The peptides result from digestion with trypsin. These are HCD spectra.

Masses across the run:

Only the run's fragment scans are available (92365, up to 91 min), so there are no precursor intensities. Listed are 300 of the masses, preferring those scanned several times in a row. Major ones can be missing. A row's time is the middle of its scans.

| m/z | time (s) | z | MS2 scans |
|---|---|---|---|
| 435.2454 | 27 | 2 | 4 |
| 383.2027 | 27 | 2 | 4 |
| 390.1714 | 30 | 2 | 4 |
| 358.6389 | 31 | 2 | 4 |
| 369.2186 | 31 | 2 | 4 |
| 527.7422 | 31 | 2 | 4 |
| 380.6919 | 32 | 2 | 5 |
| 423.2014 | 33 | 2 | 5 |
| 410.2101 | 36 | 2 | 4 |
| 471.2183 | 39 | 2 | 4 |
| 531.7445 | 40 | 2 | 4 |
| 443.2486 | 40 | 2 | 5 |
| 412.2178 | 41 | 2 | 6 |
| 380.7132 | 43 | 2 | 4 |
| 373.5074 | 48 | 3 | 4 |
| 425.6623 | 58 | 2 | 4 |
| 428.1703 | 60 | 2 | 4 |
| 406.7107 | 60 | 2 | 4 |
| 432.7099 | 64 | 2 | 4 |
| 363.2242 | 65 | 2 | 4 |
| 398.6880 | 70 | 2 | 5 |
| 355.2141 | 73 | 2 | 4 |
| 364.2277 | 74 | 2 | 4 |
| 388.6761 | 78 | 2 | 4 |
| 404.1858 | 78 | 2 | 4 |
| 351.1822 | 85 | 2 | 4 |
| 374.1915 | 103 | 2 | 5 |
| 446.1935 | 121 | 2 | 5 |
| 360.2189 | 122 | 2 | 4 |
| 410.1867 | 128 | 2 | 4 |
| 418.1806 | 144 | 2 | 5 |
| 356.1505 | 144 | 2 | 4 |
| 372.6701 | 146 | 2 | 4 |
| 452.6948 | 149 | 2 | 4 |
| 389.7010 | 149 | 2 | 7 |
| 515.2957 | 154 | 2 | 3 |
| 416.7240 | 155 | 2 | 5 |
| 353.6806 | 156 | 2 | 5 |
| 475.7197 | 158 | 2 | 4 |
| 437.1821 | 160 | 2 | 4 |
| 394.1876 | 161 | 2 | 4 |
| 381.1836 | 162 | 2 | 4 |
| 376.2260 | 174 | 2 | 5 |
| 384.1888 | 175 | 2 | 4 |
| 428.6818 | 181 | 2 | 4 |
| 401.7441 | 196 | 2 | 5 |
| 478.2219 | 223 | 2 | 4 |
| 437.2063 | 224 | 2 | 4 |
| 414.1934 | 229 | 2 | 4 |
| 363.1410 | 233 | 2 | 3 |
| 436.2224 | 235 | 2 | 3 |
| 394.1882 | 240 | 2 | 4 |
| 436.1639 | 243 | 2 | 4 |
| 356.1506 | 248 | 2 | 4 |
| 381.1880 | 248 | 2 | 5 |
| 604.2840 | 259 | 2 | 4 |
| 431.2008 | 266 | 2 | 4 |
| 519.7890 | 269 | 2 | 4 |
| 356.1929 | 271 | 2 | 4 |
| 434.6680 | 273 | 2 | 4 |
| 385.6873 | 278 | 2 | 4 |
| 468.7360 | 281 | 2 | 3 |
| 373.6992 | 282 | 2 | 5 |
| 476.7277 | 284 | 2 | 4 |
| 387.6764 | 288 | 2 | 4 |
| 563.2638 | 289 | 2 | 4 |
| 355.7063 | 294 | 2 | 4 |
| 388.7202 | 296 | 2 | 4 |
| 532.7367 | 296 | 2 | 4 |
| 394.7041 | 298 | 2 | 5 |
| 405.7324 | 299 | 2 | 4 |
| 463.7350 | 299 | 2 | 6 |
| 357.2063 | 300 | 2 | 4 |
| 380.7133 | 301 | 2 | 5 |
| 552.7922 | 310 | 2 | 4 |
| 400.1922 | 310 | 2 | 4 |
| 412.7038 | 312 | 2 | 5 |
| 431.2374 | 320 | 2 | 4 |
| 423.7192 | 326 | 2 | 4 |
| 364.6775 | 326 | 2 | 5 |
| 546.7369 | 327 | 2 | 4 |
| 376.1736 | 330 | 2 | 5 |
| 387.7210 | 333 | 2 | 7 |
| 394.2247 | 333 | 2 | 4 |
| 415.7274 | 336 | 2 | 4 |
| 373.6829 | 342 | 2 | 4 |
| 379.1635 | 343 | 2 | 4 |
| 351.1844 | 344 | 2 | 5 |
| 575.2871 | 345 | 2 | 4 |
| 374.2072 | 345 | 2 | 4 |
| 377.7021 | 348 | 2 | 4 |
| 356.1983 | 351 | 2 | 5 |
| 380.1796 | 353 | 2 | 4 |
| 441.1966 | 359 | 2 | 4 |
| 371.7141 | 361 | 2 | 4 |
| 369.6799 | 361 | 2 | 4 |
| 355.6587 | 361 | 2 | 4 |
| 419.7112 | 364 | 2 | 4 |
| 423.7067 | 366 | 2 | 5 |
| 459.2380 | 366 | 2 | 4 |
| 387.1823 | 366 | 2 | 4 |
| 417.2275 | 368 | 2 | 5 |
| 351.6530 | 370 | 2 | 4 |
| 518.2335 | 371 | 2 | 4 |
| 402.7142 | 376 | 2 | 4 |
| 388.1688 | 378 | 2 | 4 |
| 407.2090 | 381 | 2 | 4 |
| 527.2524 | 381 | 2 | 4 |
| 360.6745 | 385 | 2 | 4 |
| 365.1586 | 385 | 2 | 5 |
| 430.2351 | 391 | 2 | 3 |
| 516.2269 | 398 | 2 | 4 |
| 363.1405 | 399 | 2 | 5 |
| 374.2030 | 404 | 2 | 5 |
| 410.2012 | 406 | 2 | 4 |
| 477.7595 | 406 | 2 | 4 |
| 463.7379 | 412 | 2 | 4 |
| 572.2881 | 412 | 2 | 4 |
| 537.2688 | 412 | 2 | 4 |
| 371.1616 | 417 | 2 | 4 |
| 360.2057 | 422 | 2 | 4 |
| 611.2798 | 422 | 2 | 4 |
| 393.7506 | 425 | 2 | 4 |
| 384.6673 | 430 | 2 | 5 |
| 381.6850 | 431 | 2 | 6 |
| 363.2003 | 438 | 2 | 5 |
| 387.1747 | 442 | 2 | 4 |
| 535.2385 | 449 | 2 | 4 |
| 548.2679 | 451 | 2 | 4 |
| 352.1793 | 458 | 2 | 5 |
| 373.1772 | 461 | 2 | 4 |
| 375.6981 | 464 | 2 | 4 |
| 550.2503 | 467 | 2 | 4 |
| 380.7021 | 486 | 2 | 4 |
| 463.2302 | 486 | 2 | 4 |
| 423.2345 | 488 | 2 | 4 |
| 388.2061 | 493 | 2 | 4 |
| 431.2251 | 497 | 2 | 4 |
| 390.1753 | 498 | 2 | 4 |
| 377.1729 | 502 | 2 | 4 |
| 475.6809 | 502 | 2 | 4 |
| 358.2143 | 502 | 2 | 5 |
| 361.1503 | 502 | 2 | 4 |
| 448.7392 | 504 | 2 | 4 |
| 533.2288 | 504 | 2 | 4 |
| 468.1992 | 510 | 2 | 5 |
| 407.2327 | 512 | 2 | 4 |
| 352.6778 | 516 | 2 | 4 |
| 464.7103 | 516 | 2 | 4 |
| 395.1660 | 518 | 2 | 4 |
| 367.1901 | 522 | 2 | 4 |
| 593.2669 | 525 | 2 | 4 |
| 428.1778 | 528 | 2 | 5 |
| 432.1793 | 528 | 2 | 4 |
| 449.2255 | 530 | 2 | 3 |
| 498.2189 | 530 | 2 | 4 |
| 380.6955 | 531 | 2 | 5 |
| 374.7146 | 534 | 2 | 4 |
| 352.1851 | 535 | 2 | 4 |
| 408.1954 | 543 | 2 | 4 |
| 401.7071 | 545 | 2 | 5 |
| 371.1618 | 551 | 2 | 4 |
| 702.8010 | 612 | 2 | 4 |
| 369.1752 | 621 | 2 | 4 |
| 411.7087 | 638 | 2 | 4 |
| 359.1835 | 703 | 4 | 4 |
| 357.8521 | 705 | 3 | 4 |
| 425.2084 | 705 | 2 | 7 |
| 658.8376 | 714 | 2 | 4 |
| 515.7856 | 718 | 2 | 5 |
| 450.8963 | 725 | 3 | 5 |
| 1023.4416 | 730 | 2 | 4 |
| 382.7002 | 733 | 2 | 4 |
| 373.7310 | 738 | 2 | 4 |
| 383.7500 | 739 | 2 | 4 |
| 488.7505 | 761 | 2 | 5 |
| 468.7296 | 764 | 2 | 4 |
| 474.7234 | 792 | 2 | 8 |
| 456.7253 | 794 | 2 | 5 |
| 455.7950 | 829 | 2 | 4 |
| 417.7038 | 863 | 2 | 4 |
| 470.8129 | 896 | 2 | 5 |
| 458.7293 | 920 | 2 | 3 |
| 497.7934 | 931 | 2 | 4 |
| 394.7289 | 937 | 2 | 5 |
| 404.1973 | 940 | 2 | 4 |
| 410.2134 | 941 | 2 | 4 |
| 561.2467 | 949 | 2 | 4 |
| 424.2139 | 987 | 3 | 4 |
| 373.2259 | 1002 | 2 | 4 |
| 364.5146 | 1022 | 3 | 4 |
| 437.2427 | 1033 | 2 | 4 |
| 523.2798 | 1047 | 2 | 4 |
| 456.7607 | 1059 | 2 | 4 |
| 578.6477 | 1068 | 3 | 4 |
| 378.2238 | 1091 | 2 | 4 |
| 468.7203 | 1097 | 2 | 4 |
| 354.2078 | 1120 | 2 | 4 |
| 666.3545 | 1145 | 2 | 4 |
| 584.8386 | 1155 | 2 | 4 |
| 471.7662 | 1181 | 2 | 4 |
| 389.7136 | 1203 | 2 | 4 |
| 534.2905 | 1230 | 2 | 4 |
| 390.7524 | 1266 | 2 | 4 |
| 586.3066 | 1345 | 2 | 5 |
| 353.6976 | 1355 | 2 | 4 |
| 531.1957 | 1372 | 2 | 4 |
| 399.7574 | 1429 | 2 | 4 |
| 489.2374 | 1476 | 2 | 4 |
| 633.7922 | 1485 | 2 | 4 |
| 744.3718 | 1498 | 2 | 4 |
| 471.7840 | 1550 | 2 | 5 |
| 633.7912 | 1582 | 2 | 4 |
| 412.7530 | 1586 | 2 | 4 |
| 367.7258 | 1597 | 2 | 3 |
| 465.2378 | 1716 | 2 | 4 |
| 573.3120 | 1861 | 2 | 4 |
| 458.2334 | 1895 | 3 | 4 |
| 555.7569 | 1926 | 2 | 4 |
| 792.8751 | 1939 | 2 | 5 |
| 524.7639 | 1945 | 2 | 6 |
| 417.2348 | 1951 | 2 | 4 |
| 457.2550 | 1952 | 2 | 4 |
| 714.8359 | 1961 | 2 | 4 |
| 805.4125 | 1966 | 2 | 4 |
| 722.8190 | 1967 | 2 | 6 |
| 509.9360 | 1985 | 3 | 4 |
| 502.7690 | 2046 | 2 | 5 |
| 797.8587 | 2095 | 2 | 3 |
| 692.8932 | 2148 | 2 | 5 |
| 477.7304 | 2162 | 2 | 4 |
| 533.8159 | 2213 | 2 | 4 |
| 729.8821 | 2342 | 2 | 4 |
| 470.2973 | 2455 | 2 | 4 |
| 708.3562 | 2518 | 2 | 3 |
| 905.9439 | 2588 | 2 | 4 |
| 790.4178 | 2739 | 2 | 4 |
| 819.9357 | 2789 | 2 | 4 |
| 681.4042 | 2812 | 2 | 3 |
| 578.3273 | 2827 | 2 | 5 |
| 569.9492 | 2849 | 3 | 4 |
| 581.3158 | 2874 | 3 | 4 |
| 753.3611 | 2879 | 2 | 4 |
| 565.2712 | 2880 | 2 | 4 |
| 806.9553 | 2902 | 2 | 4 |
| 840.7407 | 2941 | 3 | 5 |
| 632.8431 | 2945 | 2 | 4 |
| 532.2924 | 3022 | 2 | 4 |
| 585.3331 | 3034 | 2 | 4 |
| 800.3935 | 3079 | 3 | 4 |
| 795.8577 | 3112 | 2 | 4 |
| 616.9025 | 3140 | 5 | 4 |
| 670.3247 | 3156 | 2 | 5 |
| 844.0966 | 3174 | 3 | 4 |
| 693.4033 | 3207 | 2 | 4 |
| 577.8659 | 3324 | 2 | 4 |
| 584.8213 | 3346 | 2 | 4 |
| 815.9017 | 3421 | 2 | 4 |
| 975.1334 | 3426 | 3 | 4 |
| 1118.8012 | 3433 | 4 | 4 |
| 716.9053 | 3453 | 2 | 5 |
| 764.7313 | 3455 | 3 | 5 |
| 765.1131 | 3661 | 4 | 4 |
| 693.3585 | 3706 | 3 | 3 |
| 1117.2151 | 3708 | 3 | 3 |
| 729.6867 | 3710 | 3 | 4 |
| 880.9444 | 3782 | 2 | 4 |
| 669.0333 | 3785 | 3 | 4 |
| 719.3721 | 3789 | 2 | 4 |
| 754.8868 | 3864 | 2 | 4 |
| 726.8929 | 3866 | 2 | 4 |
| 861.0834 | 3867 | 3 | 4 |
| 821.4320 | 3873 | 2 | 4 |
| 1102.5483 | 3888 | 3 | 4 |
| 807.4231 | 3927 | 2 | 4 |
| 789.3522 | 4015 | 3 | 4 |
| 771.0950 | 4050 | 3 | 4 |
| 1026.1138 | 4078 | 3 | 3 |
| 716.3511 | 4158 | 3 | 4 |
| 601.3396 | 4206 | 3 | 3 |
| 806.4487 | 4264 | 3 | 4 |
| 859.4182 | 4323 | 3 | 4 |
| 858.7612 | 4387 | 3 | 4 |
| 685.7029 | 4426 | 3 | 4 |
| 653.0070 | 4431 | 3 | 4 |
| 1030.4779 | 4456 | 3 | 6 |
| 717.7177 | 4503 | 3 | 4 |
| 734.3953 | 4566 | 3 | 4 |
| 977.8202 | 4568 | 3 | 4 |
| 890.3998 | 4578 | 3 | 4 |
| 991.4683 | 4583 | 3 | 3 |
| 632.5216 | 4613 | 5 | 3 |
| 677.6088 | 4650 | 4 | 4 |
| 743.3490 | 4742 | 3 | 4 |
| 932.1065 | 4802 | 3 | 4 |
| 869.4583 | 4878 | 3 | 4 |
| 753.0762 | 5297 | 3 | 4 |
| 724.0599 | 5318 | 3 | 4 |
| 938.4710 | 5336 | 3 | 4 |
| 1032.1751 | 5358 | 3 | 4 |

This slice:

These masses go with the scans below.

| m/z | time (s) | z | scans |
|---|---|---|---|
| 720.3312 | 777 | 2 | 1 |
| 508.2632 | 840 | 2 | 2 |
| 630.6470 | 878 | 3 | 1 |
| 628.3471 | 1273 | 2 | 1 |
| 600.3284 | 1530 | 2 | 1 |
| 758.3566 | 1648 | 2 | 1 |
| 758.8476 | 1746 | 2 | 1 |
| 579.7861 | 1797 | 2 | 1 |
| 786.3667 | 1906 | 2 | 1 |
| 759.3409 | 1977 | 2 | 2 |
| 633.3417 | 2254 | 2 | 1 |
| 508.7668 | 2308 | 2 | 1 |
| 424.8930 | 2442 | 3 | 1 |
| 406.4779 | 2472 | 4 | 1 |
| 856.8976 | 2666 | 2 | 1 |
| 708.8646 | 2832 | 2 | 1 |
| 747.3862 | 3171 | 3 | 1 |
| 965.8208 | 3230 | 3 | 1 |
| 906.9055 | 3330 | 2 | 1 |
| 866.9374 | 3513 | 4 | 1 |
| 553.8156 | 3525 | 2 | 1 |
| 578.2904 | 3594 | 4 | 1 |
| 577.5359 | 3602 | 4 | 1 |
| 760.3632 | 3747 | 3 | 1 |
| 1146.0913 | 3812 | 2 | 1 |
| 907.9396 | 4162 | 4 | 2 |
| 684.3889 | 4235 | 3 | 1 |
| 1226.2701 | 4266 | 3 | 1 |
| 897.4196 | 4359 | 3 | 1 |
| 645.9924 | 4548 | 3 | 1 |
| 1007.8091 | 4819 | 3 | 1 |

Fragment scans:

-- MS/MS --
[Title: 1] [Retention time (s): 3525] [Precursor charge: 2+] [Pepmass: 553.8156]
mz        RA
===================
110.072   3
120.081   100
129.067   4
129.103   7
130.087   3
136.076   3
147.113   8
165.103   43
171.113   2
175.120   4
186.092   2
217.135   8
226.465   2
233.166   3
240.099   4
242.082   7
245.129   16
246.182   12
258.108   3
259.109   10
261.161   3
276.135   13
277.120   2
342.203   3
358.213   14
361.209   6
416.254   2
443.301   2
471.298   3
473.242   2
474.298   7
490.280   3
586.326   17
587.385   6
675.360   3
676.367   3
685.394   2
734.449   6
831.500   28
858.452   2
Fragment assignments: 147.113 -> y1, 246.182 -> y2, 361.209 -> y3, 474.298 -> y4, 587.385 -> y5, 734.449 -> y6, 831.500 -> y7, 416.254 -> y7^2+, 276.135 -> b2, 129.103 -> y1-18, 130.087 -> y1-17, 259.109 -> b2-17, 217.135 -> int PF-28, 233.166 -> int FL-28, 245.129 -> int PF, 261.161 -> int FL, 342.203 -> int LLD, 358.213 -> int PFL, 471.298 -> int PFLL, 586.326 -> int PFLLD, 685.394 -> int PFLLDV, 120.081 -> imm. F
Proposed peptide: FQPFLLDVK (prob. 99%)

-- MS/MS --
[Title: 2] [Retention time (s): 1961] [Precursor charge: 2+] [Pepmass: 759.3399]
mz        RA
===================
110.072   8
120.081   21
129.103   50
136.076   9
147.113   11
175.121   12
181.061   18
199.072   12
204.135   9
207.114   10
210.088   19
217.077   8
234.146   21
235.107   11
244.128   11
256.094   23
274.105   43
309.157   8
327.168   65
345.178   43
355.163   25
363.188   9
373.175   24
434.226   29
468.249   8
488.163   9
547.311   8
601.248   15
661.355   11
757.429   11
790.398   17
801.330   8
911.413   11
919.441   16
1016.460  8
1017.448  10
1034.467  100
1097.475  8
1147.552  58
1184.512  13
Fragment assignments: 147.113 -> y1, 204.135 -> y2, 468.249 -> y4, 911.413 -> y9, 1097.475 -> y11, 1184.512 -> y12, 235.107 -> b2, 129.103 -> y1-18, 207.114 -> a2, 120.081 -> imm. F, 136.076 -> imm. Y
Proposed peptide: FSVSGEGEGD[+14.0157]ATYGK (prob. 25%); else FSVSGEGE[+14.0157]GDATYGK (prob. 15%)
Localization is not certain.

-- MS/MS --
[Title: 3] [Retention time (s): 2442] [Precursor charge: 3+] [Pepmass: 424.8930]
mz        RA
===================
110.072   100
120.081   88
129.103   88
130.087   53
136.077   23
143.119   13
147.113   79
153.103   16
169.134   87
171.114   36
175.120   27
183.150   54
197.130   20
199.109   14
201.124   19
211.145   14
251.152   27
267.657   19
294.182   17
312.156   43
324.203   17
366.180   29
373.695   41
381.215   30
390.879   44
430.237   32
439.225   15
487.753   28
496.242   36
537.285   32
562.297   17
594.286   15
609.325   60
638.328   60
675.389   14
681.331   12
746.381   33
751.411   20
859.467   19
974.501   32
Fragment assignments: 147.113 -> y1, 294.182 -> y2, 381.215 -> y3, 496.242 -> y4, 609.325 -> y5, 746.381 -> y6, 373.695 -> y6^2+, 859.467 -> y7, 430.237 -> y7^2+, 974.501 -> y8, 487.753 -> y8^2+, 537.285 -> y9^2+, 390.879 -> y10^3+, 199.109 -> b2, 129.103 -> y1-18, 130.087 -> y1-17, 171.114 -> a2, 169.134 -> int PV-28, 197.130 -> int PV, 251.152 -> int LH, 312.156 -> int PVD, 366.180 -> int DLH, 562.297 -> int PVDLH, 110.072 -> imm. H, 120.081 -> imm. F
Proposed peptide: TPVDLHLDSFK as its M+1 isotope (prob. 99%)

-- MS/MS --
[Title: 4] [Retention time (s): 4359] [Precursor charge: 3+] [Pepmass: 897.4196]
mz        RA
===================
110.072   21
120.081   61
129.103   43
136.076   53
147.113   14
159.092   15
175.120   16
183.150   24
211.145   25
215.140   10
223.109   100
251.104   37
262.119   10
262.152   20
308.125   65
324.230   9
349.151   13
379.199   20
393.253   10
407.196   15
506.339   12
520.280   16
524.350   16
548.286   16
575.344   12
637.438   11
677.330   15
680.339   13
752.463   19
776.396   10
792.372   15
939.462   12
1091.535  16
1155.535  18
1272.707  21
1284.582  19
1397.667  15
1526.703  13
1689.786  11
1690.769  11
Fragment assignments: 147.113 -> y1, 548.286 -> y4, 677.330 -> y5, 776.396 -> y6, 939.462 -> y7, 1155.535 -> y9, 1284.582 -> y10, 1397.667 -> y11, 1526.703 -> y12, 1689.786 -> y13, 251.104 -> b2, 308.125 -> b3, 407.196 -> b4, 129.103 -> y1-18, 223.109 -> a2, 379.199 -> a4, 262.119 -> int FN, 349.151 -> int FNS, 110.072 -> imm. H, 120.081 -> imm. F, 136.076 -> imm. Y
Proposed peptide: SYGVVFNSFYELETDYVEHYTK (prob. 90%)

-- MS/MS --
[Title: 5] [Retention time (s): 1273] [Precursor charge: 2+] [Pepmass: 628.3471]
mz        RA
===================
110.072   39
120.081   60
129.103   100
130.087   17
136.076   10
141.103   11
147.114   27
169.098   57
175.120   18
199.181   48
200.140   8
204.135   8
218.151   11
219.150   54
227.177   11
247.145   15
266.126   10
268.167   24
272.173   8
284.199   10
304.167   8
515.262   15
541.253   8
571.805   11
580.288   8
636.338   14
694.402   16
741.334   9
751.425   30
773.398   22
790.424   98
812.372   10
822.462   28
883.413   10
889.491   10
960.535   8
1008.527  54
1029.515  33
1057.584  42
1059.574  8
Fragment assignments: 147.114 -> y1, 218.151 -> y2, 636.338 -> y6, 773.398 -> y7, 1029.515 -> y10, 515.262 -> y10^2+, 571.805 -> y11^2+, 227.177 -> b2, 284.199 -> b3, 129.103 -> y1-18, 130.087 -> y1-17, 199.181 -> a2, 110.072 -> imm. H, 120.081 -> imm. F
Proposed peptide: IIGAQHFAEAAK (prob. 90%)
Probable second peptide in the scan: AKPAVPLGANYR [z=2] - 175.120 -> y1, 200.140 -> b2, 580.288 -> y5, 790.424 -> y7, 889.491 -> y8, 960.535 -> y9, 1057.584 -> y10

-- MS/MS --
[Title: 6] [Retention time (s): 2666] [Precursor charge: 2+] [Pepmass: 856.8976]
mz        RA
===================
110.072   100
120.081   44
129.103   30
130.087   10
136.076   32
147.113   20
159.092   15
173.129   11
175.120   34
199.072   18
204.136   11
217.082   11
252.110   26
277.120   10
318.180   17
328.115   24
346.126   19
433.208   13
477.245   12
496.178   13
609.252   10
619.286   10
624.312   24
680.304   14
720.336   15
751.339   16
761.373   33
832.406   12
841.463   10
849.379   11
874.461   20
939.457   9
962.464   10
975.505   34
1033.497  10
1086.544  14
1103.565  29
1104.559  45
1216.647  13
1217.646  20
Fragment assignments: 147.113 -> y1, 204.136 -> y2, 318.180 -> y3, 433.208 -> y4, 619.286 -> y5, 720.336 -> y6, 849.379 -> y7, 962.464 -> y8, 1033.497 -> y9, 252.110 -> b2, 496.178 -> b4, 680.304 -> b6, 751.339 -> b7, 129.103 -> y1-18, 130.087 -> y1-17, 110.072 -> imm. H, 159.092 -> imm. W
Proposed peptide: HNDELAALETWDNGK (prob. 50%); else HNDEIAALETWDNGK (prob. 50%)
These differ only by I and L, which have the same mass.

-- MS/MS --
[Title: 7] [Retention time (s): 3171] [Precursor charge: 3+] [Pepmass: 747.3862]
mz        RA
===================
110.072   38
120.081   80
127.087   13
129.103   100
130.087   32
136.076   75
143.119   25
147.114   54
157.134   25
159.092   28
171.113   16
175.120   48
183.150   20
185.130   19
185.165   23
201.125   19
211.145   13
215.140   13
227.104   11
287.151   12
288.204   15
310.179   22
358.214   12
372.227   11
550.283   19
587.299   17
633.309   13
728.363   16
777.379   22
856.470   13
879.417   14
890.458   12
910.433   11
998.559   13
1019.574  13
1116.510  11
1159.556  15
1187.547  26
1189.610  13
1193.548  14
Fragment assignments: 175.120 -> y1, 777.379 -> y7, 890.458 -> y8, 1189.610 -> y11, 185.165 -> a2
Proposed peptide: VLPSGGISADGPPTTLSETGIDR (prob. 60%)

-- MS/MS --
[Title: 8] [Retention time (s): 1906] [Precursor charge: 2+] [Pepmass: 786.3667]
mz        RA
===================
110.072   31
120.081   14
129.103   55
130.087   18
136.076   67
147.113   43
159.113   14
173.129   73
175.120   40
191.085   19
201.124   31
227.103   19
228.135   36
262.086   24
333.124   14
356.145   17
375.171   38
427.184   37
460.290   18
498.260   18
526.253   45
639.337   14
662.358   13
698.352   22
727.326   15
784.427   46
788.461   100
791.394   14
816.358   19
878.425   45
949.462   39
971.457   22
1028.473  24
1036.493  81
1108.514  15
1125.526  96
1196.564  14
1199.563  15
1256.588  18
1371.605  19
Fragment assignments: 175.120 -> y1, 460.290 -> y4, 791.394 -> y7, 878.425 -> y8, 949.462 -> y9, 1036.493 -> y10, 1199.563 -> y11, 1256.588 -> y12, 1371.605 -> y13, 201.124 -> b2, 173.129 -> a2, 136.076 -> imm. Y
Proposed peptide: SLDGYSASESDTIAR (prob. 99%)

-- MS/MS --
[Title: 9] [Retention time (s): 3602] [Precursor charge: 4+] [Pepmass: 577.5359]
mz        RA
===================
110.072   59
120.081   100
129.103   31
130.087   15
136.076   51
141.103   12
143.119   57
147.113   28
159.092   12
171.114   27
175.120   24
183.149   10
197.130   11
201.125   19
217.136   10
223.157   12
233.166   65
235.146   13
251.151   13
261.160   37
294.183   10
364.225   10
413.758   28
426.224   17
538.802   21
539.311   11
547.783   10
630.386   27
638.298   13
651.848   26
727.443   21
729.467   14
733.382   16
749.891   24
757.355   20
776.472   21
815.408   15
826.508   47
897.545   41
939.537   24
Fragment assignments: 175.120 -> y1, 426.224 -> y4, 638.298 -> y6, 757.355 -> y13^2+, 251.151 -> b2, 547.783 -> b8^2+, 223.157 -> a2, 110.072 -> imm. H, 120.081 -> imm. F, 136.076 -> imm. Y, 159.092 -> imm. W
Proposed peptide: HLWPLFHYMLPFSPDHGGR (prob. 90%)

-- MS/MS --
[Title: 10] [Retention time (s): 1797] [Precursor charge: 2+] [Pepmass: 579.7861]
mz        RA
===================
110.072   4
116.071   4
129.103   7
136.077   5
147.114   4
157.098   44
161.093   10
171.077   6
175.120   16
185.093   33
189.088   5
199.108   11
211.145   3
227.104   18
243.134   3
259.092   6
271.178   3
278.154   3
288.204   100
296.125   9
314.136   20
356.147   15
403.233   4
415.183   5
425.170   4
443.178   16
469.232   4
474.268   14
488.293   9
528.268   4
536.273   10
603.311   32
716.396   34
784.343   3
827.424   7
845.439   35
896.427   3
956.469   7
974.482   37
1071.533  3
Fragment assignments: 175.120 -> y1, 288.204 -> y2, 403.233 -> y3, 474.268 -> y4, 603.311 -> y5, 716.396 -> y6, 845.439 -> y7, 974.482 -> y8, 1071.533 -> y9, 536.273 -> y9^2+, 185.093 -> b2, 314.136 -> b3, 443.178 -> b4, 271.178 -> y2-17, 827.424 -> y7-18, 956.469 -> y8-18, 296.125 -> b3-18, 425.170 -> b4-18, 157.098 -> a2, 415.183 -> a4, 199.108 -> int PE-28, 227.104 -> int PE, 243.134 -> int EI, 259.092 -> int EE, 356.147 -> int PEE, 469.232 -> int PEEI
Proposed peptide: SPEEIEADIR (prob. 99%)

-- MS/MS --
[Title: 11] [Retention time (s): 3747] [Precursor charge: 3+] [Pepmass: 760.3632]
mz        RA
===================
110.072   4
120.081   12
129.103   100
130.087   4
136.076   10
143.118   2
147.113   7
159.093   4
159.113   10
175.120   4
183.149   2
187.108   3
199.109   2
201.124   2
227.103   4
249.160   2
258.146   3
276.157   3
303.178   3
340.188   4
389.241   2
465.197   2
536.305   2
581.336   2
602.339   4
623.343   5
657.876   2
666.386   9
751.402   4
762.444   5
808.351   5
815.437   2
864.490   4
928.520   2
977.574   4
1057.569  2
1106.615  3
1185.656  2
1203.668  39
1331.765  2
Fragment assignments: 175.120 -> y1, 808.351 -> y6, 120.081 -> imm. F, 136.076 -> imm. Y
Proposed peptide: VPGTFVPDLTESEVPDEYER (prob. 60%); else KAAAAASIMEEKQEETNNDTK (prob. 15%)
The evidence is split between these peptides.

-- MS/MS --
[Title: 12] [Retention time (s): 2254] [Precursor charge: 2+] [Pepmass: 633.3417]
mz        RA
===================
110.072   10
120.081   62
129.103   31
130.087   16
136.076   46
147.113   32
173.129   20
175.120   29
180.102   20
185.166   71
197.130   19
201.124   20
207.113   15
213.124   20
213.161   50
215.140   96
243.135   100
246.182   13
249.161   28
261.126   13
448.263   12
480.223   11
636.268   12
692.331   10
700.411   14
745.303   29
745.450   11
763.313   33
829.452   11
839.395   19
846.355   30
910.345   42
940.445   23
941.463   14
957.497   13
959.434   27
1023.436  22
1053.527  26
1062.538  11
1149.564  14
Fragment assignments: 147.113 -> y1, 692.331 -> y6, 839.395 -> y7, 940.445 -> y8, 1053.527 -> y9, 213.161 -> b2, 129.103 -> y1-18, 130.087 -> y1-17, 185.166 -> a2, 120.081 -> imm. F
Proposed peptide: IVLTFDNQTSK (prob. 99%)

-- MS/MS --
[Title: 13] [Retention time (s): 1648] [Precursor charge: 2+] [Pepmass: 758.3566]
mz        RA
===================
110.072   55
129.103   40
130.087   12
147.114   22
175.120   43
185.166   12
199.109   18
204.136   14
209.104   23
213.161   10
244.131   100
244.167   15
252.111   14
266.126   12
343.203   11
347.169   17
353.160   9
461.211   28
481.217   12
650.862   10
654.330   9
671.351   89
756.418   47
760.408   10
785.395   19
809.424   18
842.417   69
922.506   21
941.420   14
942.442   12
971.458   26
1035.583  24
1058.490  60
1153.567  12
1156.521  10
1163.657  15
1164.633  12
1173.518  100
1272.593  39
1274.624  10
Fragment assignments: 175.120 -> y1, 347.169 -> y3, 461.211 -> y4, 671.351 -> y6, 785.395 -> y7, 842.417 -> y8, 971.458 -> y9, 1058.490 -> y10, 1173.518 -> y11, 1272.593 -> y12, 244.131 -> b3, 343.203 -> b4, 654.330 -> y6-17
Proposed peptide: SGVVDSEGNPINGDR (prob. 99%)

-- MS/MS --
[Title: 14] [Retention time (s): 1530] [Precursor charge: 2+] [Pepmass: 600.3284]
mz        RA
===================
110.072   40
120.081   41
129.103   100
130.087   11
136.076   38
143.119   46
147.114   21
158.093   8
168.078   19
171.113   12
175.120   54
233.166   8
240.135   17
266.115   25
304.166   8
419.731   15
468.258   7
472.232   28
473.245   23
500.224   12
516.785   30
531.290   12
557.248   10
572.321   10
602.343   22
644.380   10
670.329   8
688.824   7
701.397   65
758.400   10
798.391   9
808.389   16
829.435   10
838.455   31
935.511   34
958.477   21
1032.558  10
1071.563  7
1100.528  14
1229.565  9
Fragment assignments: 175.120 -> y1, 473.245 -> y5, 572.321 -> y6, 758.400 -> y7, 829.435 -> y8, 958.477 -> y9, 1071.563 -> y10, 158.093 -> y1-17
Proposed peptide: KIEAWVPGSGR (prob. 99%)

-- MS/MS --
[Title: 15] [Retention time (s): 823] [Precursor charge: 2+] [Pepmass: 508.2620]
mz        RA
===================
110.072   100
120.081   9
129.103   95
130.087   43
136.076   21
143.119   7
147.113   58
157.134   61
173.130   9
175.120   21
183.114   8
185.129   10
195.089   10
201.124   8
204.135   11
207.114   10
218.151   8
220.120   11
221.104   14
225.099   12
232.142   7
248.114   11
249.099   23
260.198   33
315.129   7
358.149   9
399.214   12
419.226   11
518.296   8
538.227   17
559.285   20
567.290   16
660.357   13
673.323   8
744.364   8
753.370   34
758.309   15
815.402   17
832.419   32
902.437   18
Fragment assignments: 175.120 -> y1, 559.285 -> y5, 673.323 -> y6, 744.364 -> y7, 815.402 -> y8, 902.437 -> y9, 201.124 -> b2, 183.114 -> b2-18, 173.130 -> a2
Proposed peptide: ISAANPEGTR (prob. 90%)

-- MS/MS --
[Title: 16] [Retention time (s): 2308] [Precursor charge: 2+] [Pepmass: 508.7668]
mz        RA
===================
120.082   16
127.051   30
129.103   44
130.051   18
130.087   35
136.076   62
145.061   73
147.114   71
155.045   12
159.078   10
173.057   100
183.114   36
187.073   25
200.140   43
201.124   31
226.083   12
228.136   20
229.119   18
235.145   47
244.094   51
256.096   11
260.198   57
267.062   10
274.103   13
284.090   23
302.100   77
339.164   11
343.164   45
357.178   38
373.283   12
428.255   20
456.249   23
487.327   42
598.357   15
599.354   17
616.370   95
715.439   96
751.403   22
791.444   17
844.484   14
Fragment assignments: 147.114 -> y1, 260.198 -> y2, 373.283 -> y3, 487.327 -> y4, 616.370 -> y5, 715.439 -> y6, 844.484 -> y7, 173.057 -> b2, 302.100 -> b3, 129.103 -> y1-18, 130.087 -> y1-17, 598.357 -> y5-18, 155.045 -> b2-18, 284.090 -> b3-18, 145.061 -> a2, 274.103 -> a3, 159.078 -> int GE-28, 187.073 -> int GE, 200.140 -> int NI-28, 201.124 -> int EV-28, 226.083 -> int EN-18, 228.136 -> int NI, 229.119 -> int EV, 244.094 -> int EN, 343.164 -> int VEN, 357.178 -> int ENI, 456.249 -> int VENI
Proposed peptide: DGEVENILK (prob. 99%)

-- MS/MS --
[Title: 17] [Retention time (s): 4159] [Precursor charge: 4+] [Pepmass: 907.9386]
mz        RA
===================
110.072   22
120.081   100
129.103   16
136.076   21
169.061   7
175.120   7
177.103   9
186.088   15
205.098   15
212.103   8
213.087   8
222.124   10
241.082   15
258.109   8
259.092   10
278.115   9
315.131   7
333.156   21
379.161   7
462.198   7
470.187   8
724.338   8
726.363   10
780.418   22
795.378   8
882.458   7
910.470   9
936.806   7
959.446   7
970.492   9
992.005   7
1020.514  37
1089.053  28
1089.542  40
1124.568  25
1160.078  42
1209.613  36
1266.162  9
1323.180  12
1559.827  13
Fragment assignments: 175.120 -> y1, 724.338 -> y6, 795.378 -> y7, 910.470 -> y15^2+, 992.005 -> y16^2+, 1020.514 -> y17^2+, 1089.053 -> y18^2+, 726.363 -> y18^3+, 1124.568 -> y19^2+, 1160.078 -> y20^2+, 1209.613 -> y21^2+, 1266.162 -> y22^2+, 1323.180 -> y23^2+, 882.458 -> y23^3+, 936.806 -> y24^3+, 970.492 -> y25^3+, 205.098 -> b2, 333.156 -> b3, 462.198 -> b4, 177.103 -> a2, 186.088 -> int GQ, 241.082 -> int EE-18, 258.109 -> int QE, 259.092 -> int EE, 278.115 -> int YN, 315.131 -> int GQE, 379.161 -> int TYN, 110.072 -> imm. H, 120.081 -> imm. F, 136.076 -> imm. Y
Proposed peptide: FGQEEETYNIVAAHGYFGRLIFQYASFNNSR (prob. 99%)

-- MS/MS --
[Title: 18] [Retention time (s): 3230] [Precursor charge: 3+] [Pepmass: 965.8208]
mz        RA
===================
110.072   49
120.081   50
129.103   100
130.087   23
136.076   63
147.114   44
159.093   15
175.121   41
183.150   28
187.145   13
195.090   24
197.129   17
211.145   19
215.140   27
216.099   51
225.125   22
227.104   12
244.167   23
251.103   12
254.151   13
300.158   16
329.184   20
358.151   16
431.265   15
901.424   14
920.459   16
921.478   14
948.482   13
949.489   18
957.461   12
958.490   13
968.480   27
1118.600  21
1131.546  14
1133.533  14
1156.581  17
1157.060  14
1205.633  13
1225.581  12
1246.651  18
Fragment assignments: 147.114 -> y1, 431.265 -> y4, 1133.533 -> y11, 1246.651 -> y12, 1156.581 -> y23^2+, 216.099 -> b2, 329.184 -> b3, 129.103 -> y1-18, 130.087 -> y1-17, 110.072 -> imm. H, 120.081 -> imm. F
Proposed peptide: SQLAALGNAGQGFSPHIINVSTGEDVGQK (prob. 90%)

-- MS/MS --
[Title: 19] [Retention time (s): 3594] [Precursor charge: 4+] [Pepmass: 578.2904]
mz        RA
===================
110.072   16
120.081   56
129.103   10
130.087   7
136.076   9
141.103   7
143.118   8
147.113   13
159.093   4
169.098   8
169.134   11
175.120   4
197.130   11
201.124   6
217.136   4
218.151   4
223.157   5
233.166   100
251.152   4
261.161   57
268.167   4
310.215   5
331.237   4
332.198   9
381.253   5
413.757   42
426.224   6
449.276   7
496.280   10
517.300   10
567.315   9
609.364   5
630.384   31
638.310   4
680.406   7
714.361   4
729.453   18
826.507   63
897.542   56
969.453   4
Fragment assignments: 147.113 -> y1, 218.151 -> y2, 331.237 -> y3, 517.300 -> y5, 630.384 -> y6, 129.103 -> y1-18, 130.087 -> y1-17, 201.124 -> y2-17, 136.076 -> imm. Y
Proposed peptide: GGGAAGSKMVASAAGSYANALADIAK as its M+1 isotope (prob. 35%)

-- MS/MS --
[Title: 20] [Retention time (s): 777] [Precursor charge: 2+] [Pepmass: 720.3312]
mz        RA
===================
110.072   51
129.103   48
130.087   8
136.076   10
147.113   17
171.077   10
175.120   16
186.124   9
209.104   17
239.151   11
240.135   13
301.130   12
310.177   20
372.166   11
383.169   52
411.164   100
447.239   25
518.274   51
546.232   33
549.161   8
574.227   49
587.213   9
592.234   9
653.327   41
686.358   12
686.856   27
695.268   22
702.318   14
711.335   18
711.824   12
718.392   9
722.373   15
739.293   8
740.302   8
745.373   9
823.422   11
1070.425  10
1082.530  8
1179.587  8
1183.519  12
Fragment assignments: 147.113 -> y1, 1070.425 -> y9, 1183.519 -> y10, 129.103 -> y1-18, 130.087 -> y1-17, 239.151 -> b2-18, 240.135 -> b2-17, 711.335 -> parent-18^2+, 711.824 -> parent-17^2+, 136.076 -> imm. Y
Proposed peptide: QKLDENDESYAK (prob. 85%)

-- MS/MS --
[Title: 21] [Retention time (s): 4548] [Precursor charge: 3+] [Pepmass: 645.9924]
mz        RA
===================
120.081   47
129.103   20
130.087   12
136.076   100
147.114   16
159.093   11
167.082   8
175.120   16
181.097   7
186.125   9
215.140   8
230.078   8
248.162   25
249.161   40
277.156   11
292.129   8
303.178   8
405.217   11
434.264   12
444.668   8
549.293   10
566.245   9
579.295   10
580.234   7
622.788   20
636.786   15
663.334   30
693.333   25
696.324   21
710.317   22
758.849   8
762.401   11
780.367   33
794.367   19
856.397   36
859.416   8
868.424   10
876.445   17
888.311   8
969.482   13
Fragment assignments: 175.120 -> y1, 303.178 -> y2, 579.295 -> y4, 693.333 -> y5, 856.397 -> y6, 969.482 -> y7, 868.424 -> b8, 120.081 -> imm. F, 136.076 -> imm. Y, 159.093 -> imm. W
Proposed peptide: VEGPIAWDVLYNFEQR (prob. 45%); else LEGPVAWDVLYNFEQR (prob. 40%)
The evidence is split between these peptides.

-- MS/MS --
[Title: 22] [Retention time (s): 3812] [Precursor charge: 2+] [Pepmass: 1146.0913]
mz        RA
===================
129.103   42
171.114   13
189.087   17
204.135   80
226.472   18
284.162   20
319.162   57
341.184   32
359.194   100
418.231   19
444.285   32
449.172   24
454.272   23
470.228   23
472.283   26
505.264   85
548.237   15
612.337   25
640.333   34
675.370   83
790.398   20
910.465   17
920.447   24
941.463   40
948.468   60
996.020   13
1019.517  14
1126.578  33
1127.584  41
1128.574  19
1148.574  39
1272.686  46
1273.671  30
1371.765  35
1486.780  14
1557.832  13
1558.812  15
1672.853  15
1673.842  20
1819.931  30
Fragment assignments: 204.135 -> y2, 319.162 -> y3, 418.231 -> y4, 505.264 -> y5, 675.370 -> y7, 790.398 -> y8, 948.468 -> y10, 1272.686 -> y13, 1371.765 -> y14, 1486.780 -> y15, 1557.832 -> y16, 1672.853 -> y17, 1819.931 -> y18, 910.465 -> y18^2+, 189.087 -> b2, 359.194 -> b4, 472.283 -> b5, 920.447 -> b9, 1019.517 -> b10, 1673.842 -> b17, 129.103 -> y1-18, 1126.578 -> y12-18, 284.162 -> b3-18, 341.184 -> b4-18, 454.272 -> b5-18, 444.285 -> a5, 171.114 -> int LG, 449.172 -> int FDAD, 470.228 -> int PVGTD, 1127.584 -> y12-18 iso1
Proposed peptide: STLGIFDADVKPVGTDGISVDGK (prob. 99%)

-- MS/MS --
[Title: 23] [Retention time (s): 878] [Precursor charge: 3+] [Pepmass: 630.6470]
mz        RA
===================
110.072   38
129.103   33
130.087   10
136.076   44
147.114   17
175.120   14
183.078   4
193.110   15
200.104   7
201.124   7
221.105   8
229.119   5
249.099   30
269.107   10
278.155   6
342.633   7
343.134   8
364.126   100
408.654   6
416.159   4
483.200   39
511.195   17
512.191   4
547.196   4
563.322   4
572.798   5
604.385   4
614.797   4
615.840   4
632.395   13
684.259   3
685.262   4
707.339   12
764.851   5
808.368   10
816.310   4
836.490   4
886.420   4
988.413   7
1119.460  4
Fragment assignments: 147.114 -> y1, 200.104 -> b2, 808.368 -> b14^2+, 129.103 -> y1-18, 130.087 -> y1-17, 183.078 -> b2-17
Proposed peptide: AQEVMKQEDAEDLQKK (prob. 60%)

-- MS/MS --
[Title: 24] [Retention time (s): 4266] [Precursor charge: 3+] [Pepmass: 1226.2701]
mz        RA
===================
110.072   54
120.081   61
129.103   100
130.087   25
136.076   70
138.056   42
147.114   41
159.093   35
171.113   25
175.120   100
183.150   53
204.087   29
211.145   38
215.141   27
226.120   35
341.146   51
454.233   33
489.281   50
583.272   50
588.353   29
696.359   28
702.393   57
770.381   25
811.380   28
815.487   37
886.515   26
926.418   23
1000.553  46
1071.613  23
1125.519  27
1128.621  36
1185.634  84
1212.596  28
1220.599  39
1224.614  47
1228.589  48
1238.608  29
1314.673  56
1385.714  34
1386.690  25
Fragment assignments: 175.120 -> y1, 489.281 -> y4, 588.353 -> y5, 702.393 -> y6, 815.487 -> y7, 886.515 -> y8, 1000.553 -> y9, 1128.621 -> y11, 1185.634 -> y12, 1314.673 -> y13, 1385.714 -> y14, 171.113 -> b2, 770.381 -> b7, 1125.519 -> b11, 1238.608 -> b12, 1220.599 -> parent-17^3+, 183.150 -> int PI-28, 211.145 -> int PI, 226.120 -> int PQ, 341.146 -> int PQD, 454.233 -> int IPQD, 583.272 -> int PQDIE, 696.359 -> int PQDIEI, 159.093 -> imm. W
Proposed peptide: VAAEVNWGSNPIPQDIEIDDQAEGGANALNVNSLR (prob. 90%)

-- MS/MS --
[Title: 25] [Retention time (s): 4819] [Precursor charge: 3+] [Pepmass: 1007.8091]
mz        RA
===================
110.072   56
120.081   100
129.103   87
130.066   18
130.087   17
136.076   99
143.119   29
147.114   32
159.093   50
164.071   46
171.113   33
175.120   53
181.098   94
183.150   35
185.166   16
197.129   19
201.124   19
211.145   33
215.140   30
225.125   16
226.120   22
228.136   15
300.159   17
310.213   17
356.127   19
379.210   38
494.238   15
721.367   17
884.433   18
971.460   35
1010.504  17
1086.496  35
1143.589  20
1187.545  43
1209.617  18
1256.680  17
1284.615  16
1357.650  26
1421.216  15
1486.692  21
Fragment assignments: -
Proposed peptide: unidentified

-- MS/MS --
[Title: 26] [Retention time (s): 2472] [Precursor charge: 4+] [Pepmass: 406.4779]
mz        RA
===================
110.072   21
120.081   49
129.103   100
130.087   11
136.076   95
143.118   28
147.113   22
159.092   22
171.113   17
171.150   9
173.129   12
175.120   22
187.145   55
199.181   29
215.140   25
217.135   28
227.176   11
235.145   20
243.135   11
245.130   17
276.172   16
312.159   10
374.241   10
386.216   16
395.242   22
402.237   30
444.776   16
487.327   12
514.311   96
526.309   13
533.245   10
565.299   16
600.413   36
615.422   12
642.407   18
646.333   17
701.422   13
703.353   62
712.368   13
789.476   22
Fragment assignments: 147.113 -> y1, 514.311 -> y4, 642.407 -> y5, 789.476 -> y6, 395.242 -> y6^2+, 444.776 -> y7^2+, 526.309 -> y8^2+, 129.103 -> y1-18, 130.087 -> y1-17, 312.159 -> b3-18, 120.081 -> imm. F, 136.076 -> imm. Y
Proposed peptide: ESLIEYVFKPNRK (prob. 99%)

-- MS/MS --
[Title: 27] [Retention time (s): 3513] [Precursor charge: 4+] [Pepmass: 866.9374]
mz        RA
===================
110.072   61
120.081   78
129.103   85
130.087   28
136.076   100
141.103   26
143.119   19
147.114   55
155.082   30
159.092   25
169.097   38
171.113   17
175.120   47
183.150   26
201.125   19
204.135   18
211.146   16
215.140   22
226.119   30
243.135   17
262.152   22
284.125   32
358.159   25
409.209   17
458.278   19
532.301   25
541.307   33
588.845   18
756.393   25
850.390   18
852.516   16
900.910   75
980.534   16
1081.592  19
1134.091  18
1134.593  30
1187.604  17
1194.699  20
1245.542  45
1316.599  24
Fragment assignments: 147.114 -> y1, 204.135 -> y2, 1245.542 -> y13, 900.910 -> y19^2+, 458.278 -> b4, 1081.592 -> b10, 541.307 -> b10^2+, 1194.699 -> b11, 129.103 -> y1-18, 130.087 -> y1-17, 532.301 -> b10-18^2+, 588.845 -> b11-18^2+, 980.534 -> b18-17^2+, 110.072 -> imm. H
Proposed peptide: STLRPPSLQTLLEDIPQSTAAPHTSSSGGDSEGK (prob. 60%)

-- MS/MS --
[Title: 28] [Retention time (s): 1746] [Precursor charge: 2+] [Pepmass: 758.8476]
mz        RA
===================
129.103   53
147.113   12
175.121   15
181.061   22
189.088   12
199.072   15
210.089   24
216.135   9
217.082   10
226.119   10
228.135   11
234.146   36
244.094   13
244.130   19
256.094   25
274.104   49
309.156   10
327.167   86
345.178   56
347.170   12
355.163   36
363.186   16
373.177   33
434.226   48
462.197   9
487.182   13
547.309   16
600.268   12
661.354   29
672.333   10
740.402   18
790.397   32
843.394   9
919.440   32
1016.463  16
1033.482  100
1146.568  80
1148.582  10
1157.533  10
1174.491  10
Compared with scan 13, this peptide measures about 0.98 Da heavier. The peaks in common include scan 13's b3, y1 and y3. Shifted by that mass: that scan's y4 to 462.197, y6 to 672.333, y8 to 843.394, y11 to 1174.491.
Fragment assignments: 175.121 -> y1, 347.170 -> y3, 462.197 -> y4, 672.333 -> y6, 843.394 -> y8, 1174.491 -> y11, 244.130 -> b3, 226.119 -> b3-18, 216.135 -> a3
Proposed peptide: SGVVDSEGNPIN[+0.9840]GDR (prob. 90%)

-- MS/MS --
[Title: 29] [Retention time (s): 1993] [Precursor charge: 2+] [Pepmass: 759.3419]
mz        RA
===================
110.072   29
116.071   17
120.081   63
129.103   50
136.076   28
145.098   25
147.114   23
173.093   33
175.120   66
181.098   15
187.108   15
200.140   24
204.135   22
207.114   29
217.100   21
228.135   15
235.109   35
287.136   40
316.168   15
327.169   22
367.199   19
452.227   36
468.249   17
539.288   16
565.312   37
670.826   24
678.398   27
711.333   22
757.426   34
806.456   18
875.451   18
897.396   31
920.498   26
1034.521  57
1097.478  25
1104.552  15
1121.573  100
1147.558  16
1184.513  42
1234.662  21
Fragment assignments: 147.114 -> y1, 204.135 -> y2, 367.199 -> y3, 468.249 -> y4, 539.288 -> y5, 711.333 -> y7, 897.396 -> y9, 1097.478 -> y11, 1184.513 -> y12, 235.109 -> b2, 129.103 -> y1-18, 187.108 -> y2-17, 217.100 -> b2-18, 316.168 -> b3-18, 207.114 -> a2, 120.081 -> imm. F, 136.076 -> imm. Y
Proposed peptide: FSVSGE[+14.0157]GEGDATYGK (prob. 85%)

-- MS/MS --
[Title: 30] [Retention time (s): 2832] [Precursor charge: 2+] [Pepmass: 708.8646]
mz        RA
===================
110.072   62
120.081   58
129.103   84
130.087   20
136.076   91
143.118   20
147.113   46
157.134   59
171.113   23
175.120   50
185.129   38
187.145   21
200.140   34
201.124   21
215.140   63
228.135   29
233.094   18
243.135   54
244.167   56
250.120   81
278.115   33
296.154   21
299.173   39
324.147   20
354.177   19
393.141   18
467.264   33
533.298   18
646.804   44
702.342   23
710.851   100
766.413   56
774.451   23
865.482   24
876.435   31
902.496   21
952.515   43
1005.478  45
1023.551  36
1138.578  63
Fragment assignments: -
Proposed peptide: not identified

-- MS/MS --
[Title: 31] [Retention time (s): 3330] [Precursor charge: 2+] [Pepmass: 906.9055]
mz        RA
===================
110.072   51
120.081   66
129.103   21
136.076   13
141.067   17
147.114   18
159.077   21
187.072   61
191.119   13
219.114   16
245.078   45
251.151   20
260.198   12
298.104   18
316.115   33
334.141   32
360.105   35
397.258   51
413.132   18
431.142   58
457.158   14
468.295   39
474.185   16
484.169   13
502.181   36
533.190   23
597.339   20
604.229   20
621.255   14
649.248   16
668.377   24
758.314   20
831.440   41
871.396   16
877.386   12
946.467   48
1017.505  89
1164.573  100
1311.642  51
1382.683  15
Fragment assignments: 147.114 -> y1, 260.198 -> y2, 397.258 -> y3, 468.295 -> y4, 597.339 -> y5, 668.377 -> y6, 831.440 -> y7, 946.467 -> y8, 1017.505 -> y9, 1164.573 -> y10, 1311.642 -> y11, 1382.683 -> y12, 871.396 -> y15^2+, 187.072 -> b2, 316.115 -> b3, 431.142 -> b4, 502.181 -> b5, 649.248 -> b6, 129.103 -> y1-18, 298.104 -> b3-18, 413.132 -> b4-18, 484.169 -> b5-18, 159.077 -> a2, 474.185 -> a5, 621.255 -> a6, 191.119 -> int AF-28, 219.114 -> int AF, 245.078 -> int DE, 251.151 -> int HL, 334.141 -> int DAF, 360.105 -> int DED, 110.072 -> imm. H, 120.081 -> imm. F, 136.076 -> imm. Y
Proposed peptide: ADEDAFFADYAEAHLK (prob. 99%)

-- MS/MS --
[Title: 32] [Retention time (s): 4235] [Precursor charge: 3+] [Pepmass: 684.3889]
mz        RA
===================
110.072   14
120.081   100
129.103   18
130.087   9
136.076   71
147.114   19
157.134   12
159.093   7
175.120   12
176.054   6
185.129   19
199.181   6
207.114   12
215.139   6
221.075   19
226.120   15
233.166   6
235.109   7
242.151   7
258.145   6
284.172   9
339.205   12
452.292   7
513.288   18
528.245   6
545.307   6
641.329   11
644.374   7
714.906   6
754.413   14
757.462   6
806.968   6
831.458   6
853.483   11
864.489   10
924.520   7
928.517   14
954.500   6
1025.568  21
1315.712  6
Fragment assignments: 147.114 -> y1, 284.172 -> y2, 528.245 -> y4, 641.329 -> y5, 754.413 -> y6, 853.483 -> y7, 924.520 -> y8, 185.129 -> b2, 129.103 -> y1-18, 130.087 -> y1-17, 157.134 -> a2, 339.205 -> int PQI, 452.292 -> int PQII, 110.072 -> imm. H, 136.076 -> imm. Y
Proposed peptide: IATPQIIINYAVLLEDHK (prob. 90%)

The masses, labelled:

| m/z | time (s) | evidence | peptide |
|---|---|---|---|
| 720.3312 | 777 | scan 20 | QKLDENDESYAK |
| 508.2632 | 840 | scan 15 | ISAANPEGTR |
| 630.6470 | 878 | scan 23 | AQEVMKQEDAEDLQKK (uncertain) |
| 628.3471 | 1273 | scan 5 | IIGAQHFAEAAK |
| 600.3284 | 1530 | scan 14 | KIEAWVPGSGR |
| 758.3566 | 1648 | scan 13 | SGVVDSEGNPINGDR |
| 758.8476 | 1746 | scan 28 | SGVVDSEGNPIN[+0.9840]GDR |
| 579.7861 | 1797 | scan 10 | SPEEIEADIR |
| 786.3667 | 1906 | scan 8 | SLDGYSASESDTIAR |
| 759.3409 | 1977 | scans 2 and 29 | FSVSGE[+14.0157]GEGDATYGK |
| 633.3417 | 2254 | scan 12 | IVLTFDNQTSK |
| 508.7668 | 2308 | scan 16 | DGEVENILK |
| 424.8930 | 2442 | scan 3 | TPVDLHLDSFK as its M+1 isotope |
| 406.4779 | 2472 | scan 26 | ESLIEYVFKPNRK |
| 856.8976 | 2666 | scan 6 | HNDELAALETWDNGK (I or L uncertain) |
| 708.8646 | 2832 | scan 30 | unknown |
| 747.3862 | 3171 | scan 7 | VLPSGGISADGPPTTLSETGIDR (uncertain) |
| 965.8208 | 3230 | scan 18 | SQLAALGNAGQGFSPHIINVSTGEDVGQK |
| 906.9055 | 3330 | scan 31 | ADEDAFFADYAEAHLK |
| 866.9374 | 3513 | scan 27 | STLRPPSLQTLLEDIPQSTAAPHTSSSGGDSEGK (uncertain) |
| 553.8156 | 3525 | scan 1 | FQPFLLDVK |
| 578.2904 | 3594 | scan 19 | GGGAAGSKMVASAAGSYANALADIAK as its M+1 isotope (only a guess) |
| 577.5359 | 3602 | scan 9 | HLWPLFHYMLPFSPDHGGR |
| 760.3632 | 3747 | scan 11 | VPGTFVPDLTESEVPDEYER (uncertain) |
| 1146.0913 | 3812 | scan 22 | STLGIFDADVKPVGTDGISVDGK |
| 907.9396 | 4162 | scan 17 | FGQEEETYNIVAAHGYFGRLIFQYASFNNSR |
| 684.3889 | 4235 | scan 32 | IATPQIIINYAVLLEDHK |
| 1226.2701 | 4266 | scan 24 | VAAEVNWGSNPIPQDIEIDDQAEGGANALNVNSLR |
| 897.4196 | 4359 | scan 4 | SYGVVFNSFYELETDYVEHYTK |
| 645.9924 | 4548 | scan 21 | VEGPIAWDVLYNFEQR (only a guess) |
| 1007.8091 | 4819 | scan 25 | unknown |